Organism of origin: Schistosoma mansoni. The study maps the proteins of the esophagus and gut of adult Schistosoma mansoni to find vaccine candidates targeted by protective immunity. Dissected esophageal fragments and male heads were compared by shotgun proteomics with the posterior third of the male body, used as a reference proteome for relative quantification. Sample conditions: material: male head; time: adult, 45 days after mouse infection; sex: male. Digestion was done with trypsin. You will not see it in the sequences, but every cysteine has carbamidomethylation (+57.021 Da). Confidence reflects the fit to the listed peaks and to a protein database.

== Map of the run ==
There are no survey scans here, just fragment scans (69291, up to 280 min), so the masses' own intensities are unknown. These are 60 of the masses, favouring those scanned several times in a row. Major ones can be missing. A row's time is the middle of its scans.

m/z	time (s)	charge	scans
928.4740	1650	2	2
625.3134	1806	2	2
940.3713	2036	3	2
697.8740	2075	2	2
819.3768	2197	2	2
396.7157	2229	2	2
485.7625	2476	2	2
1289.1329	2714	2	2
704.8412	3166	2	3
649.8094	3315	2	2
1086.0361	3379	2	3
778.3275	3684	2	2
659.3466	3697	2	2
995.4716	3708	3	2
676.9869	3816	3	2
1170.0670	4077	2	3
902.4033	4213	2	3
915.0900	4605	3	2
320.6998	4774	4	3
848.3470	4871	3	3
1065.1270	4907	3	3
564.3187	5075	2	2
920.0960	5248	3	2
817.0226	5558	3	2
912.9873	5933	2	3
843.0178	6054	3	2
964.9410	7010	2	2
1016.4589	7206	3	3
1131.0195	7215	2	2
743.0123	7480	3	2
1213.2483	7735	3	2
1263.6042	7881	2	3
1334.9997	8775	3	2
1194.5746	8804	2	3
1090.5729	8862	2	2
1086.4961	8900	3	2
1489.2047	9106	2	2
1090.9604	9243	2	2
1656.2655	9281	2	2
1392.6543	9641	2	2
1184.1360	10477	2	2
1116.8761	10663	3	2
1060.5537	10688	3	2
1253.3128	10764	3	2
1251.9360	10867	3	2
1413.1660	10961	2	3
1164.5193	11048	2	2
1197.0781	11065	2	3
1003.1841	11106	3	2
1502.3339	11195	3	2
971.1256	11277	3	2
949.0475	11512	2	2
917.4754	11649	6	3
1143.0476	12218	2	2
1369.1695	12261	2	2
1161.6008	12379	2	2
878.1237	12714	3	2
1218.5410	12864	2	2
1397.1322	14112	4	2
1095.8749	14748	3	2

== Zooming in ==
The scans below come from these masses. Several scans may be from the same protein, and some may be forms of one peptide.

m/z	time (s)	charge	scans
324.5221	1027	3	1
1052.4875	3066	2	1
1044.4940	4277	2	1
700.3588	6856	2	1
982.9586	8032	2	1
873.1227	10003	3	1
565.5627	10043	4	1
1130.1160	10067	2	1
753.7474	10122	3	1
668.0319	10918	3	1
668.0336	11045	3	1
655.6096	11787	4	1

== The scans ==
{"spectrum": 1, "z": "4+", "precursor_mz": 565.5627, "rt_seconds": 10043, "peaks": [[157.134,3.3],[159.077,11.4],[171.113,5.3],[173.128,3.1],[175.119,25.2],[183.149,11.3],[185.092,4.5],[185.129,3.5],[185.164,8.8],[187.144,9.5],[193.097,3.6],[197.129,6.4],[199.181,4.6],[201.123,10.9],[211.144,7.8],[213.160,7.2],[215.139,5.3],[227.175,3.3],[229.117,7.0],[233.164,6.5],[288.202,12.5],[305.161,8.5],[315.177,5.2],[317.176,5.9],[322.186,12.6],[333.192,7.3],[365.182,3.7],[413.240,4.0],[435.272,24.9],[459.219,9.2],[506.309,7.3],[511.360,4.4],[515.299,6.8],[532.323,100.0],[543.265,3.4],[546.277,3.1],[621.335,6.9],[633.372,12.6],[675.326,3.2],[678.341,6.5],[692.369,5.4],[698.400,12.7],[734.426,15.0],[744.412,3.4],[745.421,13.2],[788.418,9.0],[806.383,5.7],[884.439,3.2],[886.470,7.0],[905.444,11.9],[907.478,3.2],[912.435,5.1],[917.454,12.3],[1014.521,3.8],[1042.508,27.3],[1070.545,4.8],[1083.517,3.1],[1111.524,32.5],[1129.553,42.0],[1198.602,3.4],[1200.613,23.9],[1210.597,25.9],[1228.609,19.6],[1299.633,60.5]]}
Peak annotations: 175.119 (y1 +R); 322.186 (y2 +F); 435.272 (y3 +L); 532.323 (y4 +P); 633.372 (y5 +T); 734.426 (y6 +T); 159.077 (b2 +TG); 806.383 (b7); 905.444 (b8 +V); 1042.508 (b9 +H); 1129.553 (b10 +S); 1228.609 (b11 +V); 1299.633 (b12 +A); 305.161 (y2-NH3); 515.299 (y4-NH3); 1111.524 (b10-H2O); 1210.597 (b11-H2O); 1014.521 (a9); 1200.613 (a11); 157.134 (int(AL-CO)); 171.113 (int(VA)); 183.149 (int(PL-CO)); 185.129 (int(AL)); 185.164 (int(LV-CO)); 187.144 (int(LT-CO)); 197.129 (int(LT-H2O)); 199.181 (int(LL-CO)); 211.144 (int(PL)); 213.160 (int(LV)); 215.139 (int(LT)); 227.175 (int(LL)); 413.240 (int(LTTP))
Peptide candidates:
1. TGAYYHLVHSVALLTTPLFR [almost certain, 99%]
Protein: Transmembrane protein 256 homolog (G4VS51)

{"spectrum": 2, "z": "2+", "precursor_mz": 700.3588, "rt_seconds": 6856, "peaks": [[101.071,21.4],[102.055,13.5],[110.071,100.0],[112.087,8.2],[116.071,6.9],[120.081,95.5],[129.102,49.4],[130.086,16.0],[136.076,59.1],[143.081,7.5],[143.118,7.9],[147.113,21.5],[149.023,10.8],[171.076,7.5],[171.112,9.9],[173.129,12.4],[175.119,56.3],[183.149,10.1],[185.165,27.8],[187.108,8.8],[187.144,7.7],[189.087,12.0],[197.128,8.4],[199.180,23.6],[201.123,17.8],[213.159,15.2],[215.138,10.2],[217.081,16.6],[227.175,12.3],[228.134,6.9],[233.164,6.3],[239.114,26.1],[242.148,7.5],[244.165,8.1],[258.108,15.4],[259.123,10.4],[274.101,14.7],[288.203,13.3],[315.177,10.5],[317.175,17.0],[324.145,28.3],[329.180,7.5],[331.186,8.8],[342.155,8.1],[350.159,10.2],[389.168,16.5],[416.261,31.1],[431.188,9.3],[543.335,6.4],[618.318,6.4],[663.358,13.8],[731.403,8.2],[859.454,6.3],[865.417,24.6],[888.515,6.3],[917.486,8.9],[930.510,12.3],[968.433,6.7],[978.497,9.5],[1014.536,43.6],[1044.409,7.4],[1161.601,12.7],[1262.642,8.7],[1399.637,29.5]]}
Peak annotations: 175.119 (y1 +R); 288.203 (y2 +L); 416.261 (y4 +AG); 618.318 (y6 +SD); 731.403 (y7 +L); 917.486 (y8 +W); 1014.536 (y9 +P); 1161.601 (y10 +F); 1262.642 (y11 +T); 239.114 (b2 +HT); 242.148 (int(AGL)); 274.101 (int(SDA)); 110.071 (imm H); 112.087 (imm R-NH3); 120.081 (imm F)
Peptide candidates:
1. HTFPWLSDAGLR [almost certain, 99%]
Protein: Serine/threonine kinase (A0A3Q0KJY5)

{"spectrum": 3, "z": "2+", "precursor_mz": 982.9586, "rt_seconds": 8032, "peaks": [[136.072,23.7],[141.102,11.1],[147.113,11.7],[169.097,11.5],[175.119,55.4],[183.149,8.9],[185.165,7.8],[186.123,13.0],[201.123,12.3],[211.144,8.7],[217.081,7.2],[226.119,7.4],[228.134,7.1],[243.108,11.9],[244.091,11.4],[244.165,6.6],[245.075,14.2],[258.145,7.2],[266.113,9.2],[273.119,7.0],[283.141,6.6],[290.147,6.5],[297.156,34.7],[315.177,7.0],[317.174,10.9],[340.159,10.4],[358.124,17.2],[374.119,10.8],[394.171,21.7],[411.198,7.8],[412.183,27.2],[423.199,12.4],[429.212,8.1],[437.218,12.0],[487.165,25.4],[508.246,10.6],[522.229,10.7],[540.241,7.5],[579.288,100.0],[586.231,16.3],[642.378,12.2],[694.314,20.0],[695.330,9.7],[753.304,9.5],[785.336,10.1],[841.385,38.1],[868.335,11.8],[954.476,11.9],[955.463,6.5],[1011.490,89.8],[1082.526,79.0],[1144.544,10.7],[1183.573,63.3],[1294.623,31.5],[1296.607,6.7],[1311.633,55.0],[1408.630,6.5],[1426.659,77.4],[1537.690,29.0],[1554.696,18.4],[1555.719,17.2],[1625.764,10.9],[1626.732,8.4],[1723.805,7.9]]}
Peak annotations: 175.119 (y1 +R); 290.147 (y2 +D); 437.218 (y3 +F); 508.246 (y4 +A); 579.288 (y5 +A); 694.314 (y6 +D); 841.385 (y7 +F); 954.476 (y8 +L); 1011.490 (y9 +G); 1082.526 (y10 +A); 1183.573 (y11 +T); 1311.633 (y12 +Q); 1426.659 (y13 +D); 1625.764 (y15 +AQ); 243.108 (b3 +GAN); 340.159 (b4 +P); 411.198 (b5 +A); 273.119 (y2-NH3); 1537.690 (y14-NH3); 394.171 (b5-NH3); 522.229 (b6-NH3); 141.102 (int(PA-CO)); 169.097 (int(PA)); 244.091 (int(QD)); 283.141 (int(ANP)); 297.156 (int(PAQ)); 412.183 (int(PAQD)); 540.241 (int(PAQDQ))
Peptide candidates:
1. GANPAQDQTAGLFDAAFDR [almost certain, 99%]
Protein: Serine/threonine kinase (A0A3Q0KJY5)

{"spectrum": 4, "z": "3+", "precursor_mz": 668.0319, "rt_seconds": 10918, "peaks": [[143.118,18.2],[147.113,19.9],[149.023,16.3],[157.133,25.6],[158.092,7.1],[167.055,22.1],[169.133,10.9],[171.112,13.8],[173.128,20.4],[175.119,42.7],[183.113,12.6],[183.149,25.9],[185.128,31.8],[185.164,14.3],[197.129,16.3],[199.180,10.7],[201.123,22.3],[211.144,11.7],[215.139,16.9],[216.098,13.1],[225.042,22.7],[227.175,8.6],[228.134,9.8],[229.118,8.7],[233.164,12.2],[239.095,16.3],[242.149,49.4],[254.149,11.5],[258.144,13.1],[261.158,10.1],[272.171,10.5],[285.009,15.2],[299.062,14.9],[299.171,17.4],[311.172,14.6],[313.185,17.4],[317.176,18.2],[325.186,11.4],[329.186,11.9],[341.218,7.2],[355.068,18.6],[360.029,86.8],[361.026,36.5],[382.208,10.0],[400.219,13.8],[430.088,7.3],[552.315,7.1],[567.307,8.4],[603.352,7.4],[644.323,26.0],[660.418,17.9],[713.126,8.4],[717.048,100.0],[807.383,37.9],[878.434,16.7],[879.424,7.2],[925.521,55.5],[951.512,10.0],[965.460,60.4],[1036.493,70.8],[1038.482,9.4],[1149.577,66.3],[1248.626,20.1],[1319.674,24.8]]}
Peak annotations: 175.119 (y1 +R); 644.323 (y6); 807.383 (y7 +Y); 878.434 (y8 +A); 965.460 (y9 +S); 1036.493 (y10 +A); 1149.577 (y11 +I); 1248.626 (y12 +V); 1319.674 (y13 +A); 185.128 (b2 +LA); 242.149 (b3 +G); 158.092 (y1-NH3); 552.315 (b7-H2O); 157.133 (a2); 216.098 (int(SGA)); 258.144 (int(GLS)); 313.185 (int(GALA))
Peptide candidates:
1. LAGLSGALAVIASAYGAHGFR [almost certain, 99%]
Protein: Transmembrane protein 256 homolog (G4VS51)

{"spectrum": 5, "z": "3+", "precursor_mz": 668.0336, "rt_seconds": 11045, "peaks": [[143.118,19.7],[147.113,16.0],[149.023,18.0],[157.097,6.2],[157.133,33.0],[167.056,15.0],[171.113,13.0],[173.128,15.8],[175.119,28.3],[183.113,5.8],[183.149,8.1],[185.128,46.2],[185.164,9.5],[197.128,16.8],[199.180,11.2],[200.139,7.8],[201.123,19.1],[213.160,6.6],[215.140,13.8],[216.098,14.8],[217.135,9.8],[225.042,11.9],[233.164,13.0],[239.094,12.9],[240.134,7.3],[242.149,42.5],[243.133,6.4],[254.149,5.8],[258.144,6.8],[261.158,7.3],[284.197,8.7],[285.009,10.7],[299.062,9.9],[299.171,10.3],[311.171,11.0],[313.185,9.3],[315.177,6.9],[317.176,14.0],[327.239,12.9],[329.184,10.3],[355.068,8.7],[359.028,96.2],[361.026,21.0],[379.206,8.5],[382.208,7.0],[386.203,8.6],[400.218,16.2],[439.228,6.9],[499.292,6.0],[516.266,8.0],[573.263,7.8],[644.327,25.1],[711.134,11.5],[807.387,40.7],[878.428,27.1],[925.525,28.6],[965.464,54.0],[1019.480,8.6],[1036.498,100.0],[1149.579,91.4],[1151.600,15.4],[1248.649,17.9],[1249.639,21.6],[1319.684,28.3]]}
The same precursor as scan 4, but 2 min later. The peaks in common include scan 4's y6, y7, y8, y9, y10, y11, y12 and y13.
Peak annotations: 175.119 (y1 +R); 379.206 (y3 +GF); 516.266 (y4 +H); 644.327 (y6 +GA); 807.387 (y7 +Y); 878.428 (y8 +A); 965.464 (y9 +S); 1036.498 (y10 +A); 1149.579 (y11 +I); 1248.649 (y12 +V); 1319.684 (y13 +A); 185.128 (b2 +LA); 242.149 (b3 +G); 499.292 (b6 +LSG); 1019.480 (y10-NH3); 157.133 (a2); 143.118 (int(GL-CO)); 171.113 (int(GL)); 173.128 (int(LS-CO)); 183.113 (int(LS-H2O)); 185.164 (int(VI-CO)); 201.123 (int(LS)); 213.160 (int(VI)); 216.098 (int(SGA)); 240.134 (int(GLS-H2O)); 258.144 (int(GLS)); 284.197 (int(LAV)); 313.185 (int(GALA)); 329.184 (int(AGLS))
Peptide candidates:
1. LAGLSGALAVIASAYGAHGFR [almost certain, 98%]
Protein: Transmembrane protein 256 homolog (G4VS51)

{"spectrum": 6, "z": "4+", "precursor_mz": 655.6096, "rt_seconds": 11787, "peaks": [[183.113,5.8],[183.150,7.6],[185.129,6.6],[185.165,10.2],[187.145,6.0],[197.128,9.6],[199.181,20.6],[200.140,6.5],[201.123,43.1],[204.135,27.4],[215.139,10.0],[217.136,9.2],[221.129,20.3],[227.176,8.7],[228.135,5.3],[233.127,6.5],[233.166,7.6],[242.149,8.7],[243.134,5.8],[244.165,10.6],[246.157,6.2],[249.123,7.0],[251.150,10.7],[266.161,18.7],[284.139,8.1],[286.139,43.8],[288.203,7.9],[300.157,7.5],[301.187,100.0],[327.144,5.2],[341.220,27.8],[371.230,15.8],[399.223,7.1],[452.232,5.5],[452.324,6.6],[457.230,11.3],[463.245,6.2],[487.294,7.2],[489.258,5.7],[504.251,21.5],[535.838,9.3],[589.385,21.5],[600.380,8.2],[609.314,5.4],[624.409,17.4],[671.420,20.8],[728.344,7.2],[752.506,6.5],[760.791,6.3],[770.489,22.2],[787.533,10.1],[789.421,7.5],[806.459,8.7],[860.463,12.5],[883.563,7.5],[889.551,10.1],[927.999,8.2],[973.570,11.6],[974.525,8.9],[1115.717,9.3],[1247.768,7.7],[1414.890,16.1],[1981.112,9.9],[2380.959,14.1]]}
Peak annotations: 204.135 (y2 +GK); 301.187 (y3 +P); 624.409 (y6 +PLL); 752.506 (y7 +K); 889.551 (y8 +H); 1115.717 (y10 +LL); 1414.890 (y13 +GEL); 286.139 (b3 +AVD); 399.223 (b4 +I); 371.230 (a4); 300.157 (int(GEL)); 452.324 (int(KPLL))
Peptide candidates:
1. AVDIWSAGCIMGELLLHKPLLPGK isolated at M+1 [highly likely, 90%]
Protein: Serine/threonine kinase (A0A3Q0KJY5)

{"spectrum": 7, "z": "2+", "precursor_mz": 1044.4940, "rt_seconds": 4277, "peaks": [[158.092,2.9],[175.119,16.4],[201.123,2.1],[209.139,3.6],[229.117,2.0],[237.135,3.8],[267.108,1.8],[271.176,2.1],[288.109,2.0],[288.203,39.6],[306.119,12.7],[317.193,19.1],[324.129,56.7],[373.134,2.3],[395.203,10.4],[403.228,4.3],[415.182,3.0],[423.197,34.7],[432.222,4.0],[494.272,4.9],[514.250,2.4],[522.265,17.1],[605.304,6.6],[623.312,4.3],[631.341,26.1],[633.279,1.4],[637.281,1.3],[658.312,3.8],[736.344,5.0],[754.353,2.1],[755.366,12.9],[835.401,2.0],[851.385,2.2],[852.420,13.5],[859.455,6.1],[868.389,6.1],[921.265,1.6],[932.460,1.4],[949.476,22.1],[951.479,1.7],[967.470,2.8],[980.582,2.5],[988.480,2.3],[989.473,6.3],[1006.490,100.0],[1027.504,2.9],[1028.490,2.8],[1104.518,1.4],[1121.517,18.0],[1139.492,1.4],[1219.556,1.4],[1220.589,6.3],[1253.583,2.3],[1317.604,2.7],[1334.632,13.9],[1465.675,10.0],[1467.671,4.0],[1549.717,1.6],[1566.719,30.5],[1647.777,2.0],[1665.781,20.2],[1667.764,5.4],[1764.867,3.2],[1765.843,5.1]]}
Peak annotations: 175.119 (y1 +R); 317.193 (y3 +AA); 432.222 (y4 +D); 658.312 (y6 +PE); 755.366 (y7 +P); 852.420 (y8 +P); 949.476 (y9 +P); 1006.490 (y10 +G); 1121.517 (y11 +D); 1220.589 (y12 +V); 1334.632 (y13 +N); 1465.675 (y14 +M); 1566.719 (y15 +T); 1665.781 (y16 +V); 1764.867 (y17 +V); 324.129 (b3 +GEH); 423.197 (b4 +V); 522.265 (b5 +V); 623.312 (b6 +T); 754.353 (b7 +M); 868.389 (b8 +N); 967.470 (b9 +V); 158.092 (y1-NH3); 835.401 (y8-NH3); 988.480 (y10-H2O); 989.473 (y10-NH3); 1317.604 (y13-NH3); 1647.777 (y16-H2O); 306.119 (b3-H2O); 605.304 (b6-H2O); 736.344 (b7-H2O); 395.203 (a4); 494.272 (a5); 201.123 (int(VT)); 209.139 (int(HV-CO)); 237.135 (int(HV)); 267.108 (int(EH))
Peptide candidates:
1. GEHVVTMNVDGPPPPEDAAR [almost certain, 99%]
Protein: Sm protein B (G4VKW3)

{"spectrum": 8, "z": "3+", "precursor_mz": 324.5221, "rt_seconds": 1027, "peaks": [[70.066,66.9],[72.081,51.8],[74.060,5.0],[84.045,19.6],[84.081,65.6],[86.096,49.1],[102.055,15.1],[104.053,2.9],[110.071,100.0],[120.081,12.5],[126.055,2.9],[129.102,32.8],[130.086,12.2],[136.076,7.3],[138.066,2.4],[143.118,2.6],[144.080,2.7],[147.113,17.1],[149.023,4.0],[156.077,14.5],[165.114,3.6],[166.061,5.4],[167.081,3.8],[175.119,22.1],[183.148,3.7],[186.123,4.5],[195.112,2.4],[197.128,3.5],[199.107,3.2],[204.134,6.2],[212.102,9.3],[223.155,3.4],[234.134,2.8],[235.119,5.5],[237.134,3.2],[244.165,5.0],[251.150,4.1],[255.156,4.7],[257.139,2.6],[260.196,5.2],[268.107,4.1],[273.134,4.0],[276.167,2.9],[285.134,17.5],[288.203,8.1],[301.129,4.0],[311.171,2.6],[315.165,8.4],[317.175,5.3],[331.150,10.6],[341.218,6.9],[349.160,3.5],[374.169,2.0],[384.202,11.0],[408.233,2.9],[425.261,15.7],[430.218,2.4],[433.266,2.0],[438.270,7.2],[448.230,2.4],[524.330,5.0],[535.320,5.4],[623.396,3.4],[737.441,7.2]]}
Peak annotations: 175.119 (y1 +R); 288.203 (y2 +L); 425.261 (y3 +H); 524.330 (y4 +V); 623.396 (y5 +V); 737.441 (y6 +N); 235.119 (b2 +HP); 349.160 (b3 +N); 448.230 (b4 +V); 408.233 (y3-NH3); 331.150 (b3-H2O); 430.218 (b4-H2O); 212.102 (int(PN)); 223.155 (int(HL-CO)); 237.134 (int(VH)); 251.150 (int(HL)); 311.171 (int(PNV)); 70.066 (imm P); 72.081 (imm V); 86.096 (imm L/I); 110.071 (imm H)
Peptide candidates:
1. HPNVVHLR [almost certain, 99%]
Protein: Serine/threonine kinase (A0A3Q0KJY5)

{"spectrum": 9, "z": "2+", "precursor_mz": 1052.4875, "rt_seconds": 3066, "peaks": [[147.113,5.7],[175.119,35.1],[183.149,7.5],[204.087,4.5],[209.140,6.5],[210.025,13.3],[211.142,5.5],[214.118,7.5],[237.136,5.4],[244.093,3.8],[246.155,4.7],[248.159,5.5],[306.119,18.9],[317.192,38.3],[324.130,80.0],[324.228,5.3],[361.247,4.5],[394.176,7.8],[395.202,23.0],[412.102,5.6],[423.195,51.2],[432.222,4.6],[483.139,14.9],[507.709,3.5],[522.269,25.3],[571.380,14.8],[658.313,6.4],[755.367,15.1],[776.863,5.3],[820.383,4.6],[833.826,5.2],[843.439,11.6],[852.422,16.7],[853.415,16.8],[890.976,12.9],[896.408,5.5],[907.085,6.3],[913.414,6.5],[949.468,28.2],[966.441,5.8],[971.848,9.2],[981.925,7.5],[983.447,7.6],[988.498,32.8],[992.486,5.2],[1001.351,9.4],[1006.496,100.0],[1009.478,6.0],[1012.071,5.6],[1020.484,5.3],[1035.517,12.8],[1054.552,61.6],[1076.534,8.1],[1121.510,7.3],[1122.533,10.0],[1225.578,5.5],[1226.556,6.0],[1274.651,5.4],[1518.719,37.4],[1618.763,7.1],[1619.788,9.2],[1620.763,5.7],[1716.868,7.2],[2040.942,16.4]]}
Relative to scan 7, the neutral mass is about 15.99 Da heavier. Shared peaks include that scan's y3, y4, y6, y7, y8, y9, y10 and y11. Shifted by that mass: that scan's b9 to 983.447.
Peak annotations: 175.119 (y1 +R); 246.155 (y2 +A); 317.192 (y3 +A); 432.222 (y4 +D); 658.313 (y6 +PE); 755.367 (y7 +P); 852.422 (y8 +P); 949.468 (y9 +P); 1006.496 (y10 +G); 1121.510 (y11 +D); 324.130 (b3 +GEH); 423.195 (b4 +V); 522.269 (b5 +V); 983.447 (b9); 988.498 (y10-H2O); 1518.719 (y15-CH4SO); 306.119 (b3-H2O); 966.441 (b9-NH3); 395.202 (a4); 1020.484 (p-CH4SO 2+); 209.140 (int(HV-CO)); 214.118 (int(NV)); 237.136 (int(HV))
Peptide candidates:
1. GEHVVTM(+15.99)NVDGPPPPEDAAR [almost certain, 99%]
Protein: Sm protein B (G4VKW3)

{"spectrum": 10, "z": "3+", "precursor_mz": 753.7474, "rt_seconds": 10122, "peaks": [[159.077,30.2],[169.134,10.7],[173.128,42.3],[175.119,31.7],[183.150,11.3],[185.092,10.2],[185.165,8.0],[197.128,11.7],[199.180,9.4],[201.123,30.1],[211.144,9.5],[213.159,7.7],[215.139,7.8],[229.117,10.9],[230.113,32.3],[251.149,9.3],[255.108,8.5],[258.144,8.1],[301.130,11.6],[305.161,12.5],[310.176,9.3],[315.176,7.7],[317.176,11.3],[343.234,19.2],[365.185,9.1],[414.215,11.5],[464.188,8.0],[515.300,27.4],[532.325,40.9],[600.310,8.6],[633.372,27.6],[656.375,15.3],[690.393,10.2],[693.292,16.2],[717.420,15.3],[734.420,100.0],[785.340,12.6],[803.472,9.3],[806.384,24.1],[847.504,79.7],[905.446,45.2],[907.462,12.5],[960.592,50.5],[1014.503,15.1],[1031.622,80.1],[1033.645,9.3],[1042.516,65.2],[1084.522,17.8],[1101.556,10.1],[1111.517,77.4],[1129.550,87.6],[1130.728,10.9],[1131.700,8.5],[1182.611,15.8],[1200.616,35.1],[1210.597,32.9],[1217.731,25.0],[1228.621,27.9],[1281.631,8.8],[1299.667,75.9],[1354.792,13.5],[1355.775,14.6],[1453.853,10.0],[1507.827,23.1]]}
The same neutral mass as scan 1, at another charge. Recurring here: scan 1's b8, b9, b10, b11, y1, y4, y5 and y6.
Peak annotations: 175.119 (y1 +R); 532.325 (y4 +PLF); 633.372 (y5 +T); 734.420 (y6 +T); 847.504 (y7 +L); 960.592 (y8 +L); 1031.622 (y9 +A); 1217.731 (y11 +SV); 1354.792 (y12 +H); 1453.853 (y13 +V); 159.077 (b2 +TG); 230.113 (b3 +A); 693.292 (b6 +YYH); 806.384 (b7 +L); 905.446 (b8 +V); 1042.516 (b9 +H); 1129.550 (b10 +S); 1228.621 (b11 +V); 1299.667 (b12 +A); 305.161 (y2-NH3); 515.300 (y4-NH3); 1111.517 (b10-H2O); 1210.597 (b11-H2O); 1281.631 (b12-H2O); 1507.827 (b14-H2O); 1101.556 (a10); 1200.616 (a11); 183.150 (int(PL-CO)); 185.165 (int(LV-CO)); 197.128 (int(LT-H2O)); 211.144 (int(PL)); 213.159 (int(LV)); 215.139 (int(LT)); 251.149 (int(HL)); 258.144 (int(SVA)); 301.130 (int(YH)); 414.215 (int(YHL))
Peptide candidates:
1. TGAYYHLVHSVALLTTPLFR [almost certain, 99%]
Protein: Transmembrane protein 256 homolog (G4VS51)

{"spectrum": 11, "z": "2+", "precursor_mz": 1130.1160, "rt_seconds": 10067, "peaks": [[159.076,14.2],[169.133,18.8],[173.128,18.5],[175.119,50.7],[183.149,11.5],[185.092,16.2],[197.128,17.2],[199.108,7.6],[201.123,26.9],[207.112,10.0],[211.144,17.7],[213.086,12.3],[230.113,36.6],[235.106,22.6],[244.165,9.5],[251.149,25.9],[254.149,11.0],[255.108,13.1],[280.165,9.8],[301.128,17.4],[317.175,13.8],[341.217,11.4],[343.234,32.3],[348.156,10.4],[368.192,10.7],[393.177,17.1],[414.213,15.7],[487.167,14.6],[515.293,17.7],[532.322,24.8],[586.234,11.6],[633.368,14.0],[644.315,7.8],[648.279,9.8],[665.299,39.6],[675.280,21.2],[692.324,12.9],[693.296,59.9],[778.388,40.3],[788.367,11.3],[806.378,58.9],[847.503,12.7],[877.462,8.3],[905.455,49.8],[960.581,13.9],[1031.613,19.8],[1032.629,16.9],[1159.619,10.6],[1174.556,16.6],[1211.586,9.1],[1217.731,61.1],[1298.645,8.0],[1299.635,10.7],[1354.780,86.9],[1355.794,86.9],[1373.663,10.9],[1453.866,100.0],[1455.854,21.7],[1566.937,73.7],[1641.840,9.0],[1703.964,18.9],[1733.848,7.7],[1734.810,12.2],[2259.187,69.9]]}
The same neutral mass as scan 10, in a different charge state. Recurring here: scan 10's y4, y5, y7, y8, y9, y11, y12 and y13.
Peak annotations: 175.119 (y1 +R); 532.322 (y4 +PLF); 633.368 (y5 +T); 847.503 (y7 +LT); 960.581 (y8 +L); 1031.613 (y9 +A); 1217.731 (y11 +SV); 1354.780 (y12 +H); 1453.866 (y13 +V); 1566.937 (y14 +L); 1703.964 (y15 +H); 159.076 (b2 +TG); 230.113 (b3 +A); 393.177 (b4 +Y); 693.296 (b6 +YH); 806.378 (b7 +L); 905.455 (b8 +V); 1299.635 (b12); 515.293 (y4-NH3); 675.280 (b6-H2O); 788.367 (b7-H2O); 665.299 (a6); 778.388 (a7); 183.149 (int(PL-CO)); 199.108 (int(TP)); 207.112 (int(AY-CO)); 211.144 (int(PL)); 235.106 (int(AY)); 251.149 (int(HL)); 301.128 (int(YH)); 414.213 (int(YHL)); 1355.794 (y12 13C)
Peptide candidates:
1. TGAYYHLVHSVALLTTPLFR [almost certain, 99%]
Protein: Transmembrane protein 256 homolog (G4VS51)

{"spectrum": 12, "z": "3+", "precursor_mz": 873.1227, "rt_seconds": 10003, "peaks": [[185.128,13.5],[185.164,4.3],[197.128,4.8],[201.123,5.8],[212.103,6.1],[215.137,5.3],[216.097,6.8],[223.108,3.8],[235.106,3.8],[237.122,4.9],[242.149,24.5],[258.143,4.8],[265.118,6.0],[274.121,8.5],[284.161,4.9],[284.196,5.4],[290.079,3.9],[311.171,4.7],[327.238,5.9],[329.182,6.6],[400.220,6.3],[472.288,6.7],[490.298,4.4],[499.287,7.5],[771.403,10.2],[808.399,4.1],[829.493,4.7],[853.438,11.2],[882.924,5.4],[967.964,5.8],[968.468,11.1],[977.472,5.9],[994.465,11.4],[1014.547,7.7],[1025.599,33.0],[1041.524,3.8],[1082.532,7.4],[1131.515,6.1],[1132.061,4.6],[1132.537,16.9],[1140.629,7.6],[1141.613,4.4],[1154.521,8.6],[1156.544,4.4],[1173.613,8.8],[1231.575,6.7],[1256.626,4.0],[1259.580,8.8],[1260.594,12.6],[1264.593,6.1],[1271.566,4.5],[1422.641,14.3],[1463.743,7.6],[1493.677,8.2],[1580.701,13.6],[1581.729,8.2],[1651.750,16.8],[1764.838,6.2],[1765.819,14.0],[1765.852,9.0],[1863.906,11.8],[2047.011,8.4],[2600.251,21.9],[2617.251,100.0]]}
Relative to scan 5, the neutral mass is about 615.27 Da heavier. Shared peaks include that scan's b2, b3 and b6. Shifted by that mass: that scan's y3 to 994.465 (y8 here), y4 to 1131.515 (y9 here), y6 to 1259.580 (y11 here), y7 to 1422.641 (y12 here), y8 to 1493.677 (y13 here).
Peak annotations: 994.465 (y8); 1131.515 (y9 +H); 1259.580 (y11 +GA); 1422.641 (y12 +Y); 1493.677 (y13 +A); 1580.701 (y14 +S); 1651.750 (y15 +A); 1764.838 (y16 +I); 882.924 (y16 2+); 1863.906 (y17 +V); 967.964 (y18 2+ +A); 1132.061 (y22 2+); 185.128 (b2 +LA); 242.149 (b3 +G); 499.287 (b6 +LSG); 1041.524 (b22-NH3 2+); 216.097 (int(SGA)); 258.143 (int(GLS)); 284.196 (int(LAV)); 329.182 (int(AGLS)); 968.468 (y18 2+ 13C); 1260.594 (y11 13C); 1765.852 (y16 13C)
Peptide candidates:
1. LAGLSGALAVIASAYGAHGFRDEQDK [highly likely, 90%]
Protein: Transmembrane protein 256 homolog (G4VS51)

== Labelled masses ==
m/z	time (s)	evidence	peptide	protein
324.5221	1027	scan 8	HPNVVHLR	Serine/threonine kinase (A0A3Q0KJY5)
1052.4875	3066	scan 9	GEHVVTM(+15.99)NVDGPPPPEDAAR	Sm protein B (G4VKW3)
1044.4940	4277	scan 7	GEHVVTMNVDGPPPPEDAAR	Sm protein B (G4VKW3)
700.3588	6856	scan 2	HTFPWLSDAGLR	Serine/threonine kinase (A0A3Q0KJY5)
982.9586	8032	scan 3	GANPAQDQTAGLFDAAFDR	Serine/threonine kinase (A0A3Q0KJY5)
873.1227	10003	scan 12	LAGLSGALAVIASAYGAHGFRDEQDK	Transmembrane protein 256 homolog (G4VS51)
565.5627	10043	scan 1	TGAYYHLVHSVALLTTPLFR	Transmembrane protein 256 homolog (G4VS51)
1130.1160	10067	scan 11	TGAYYHLVHSVALLTTPLFR	Transmembrane protein 256 homolog (G4VS51)
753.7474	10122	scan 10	TGAYYHLVHSVALLTTPLFR	Transmembrane protein 256 homolog (G4VS51)
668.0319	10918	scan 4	LAGLSGALAVIASAYGAHGFR	Transmembrane protein 256 homolog (G4VS51)
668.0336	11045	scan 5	LAGLSGALAVIASAYGAHGFR	Transmembrane protein 256 homolog (G4VS51)
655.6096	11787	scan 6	AVDIWSAGCIMGELLLHKPLLPGK isolated at M+1	Serine/threonine kinase (A0A3Q0KJY5)

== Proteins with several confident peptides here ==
- Scans 1, 4, 5, 10, 11 and 12: 3 peptides of Transmembrane protein 256 homolog (G4VS51). These scans cover residues 41-66 and 73-92 of its 143 residues.
- Scans 2, 3, 6 and 8: 4 peptides of Serine/threonine kinase (A0A3Q0KJY5). These scans cover residues 102-109, 225-248, 293-304 and 362-380 of its 387 residues.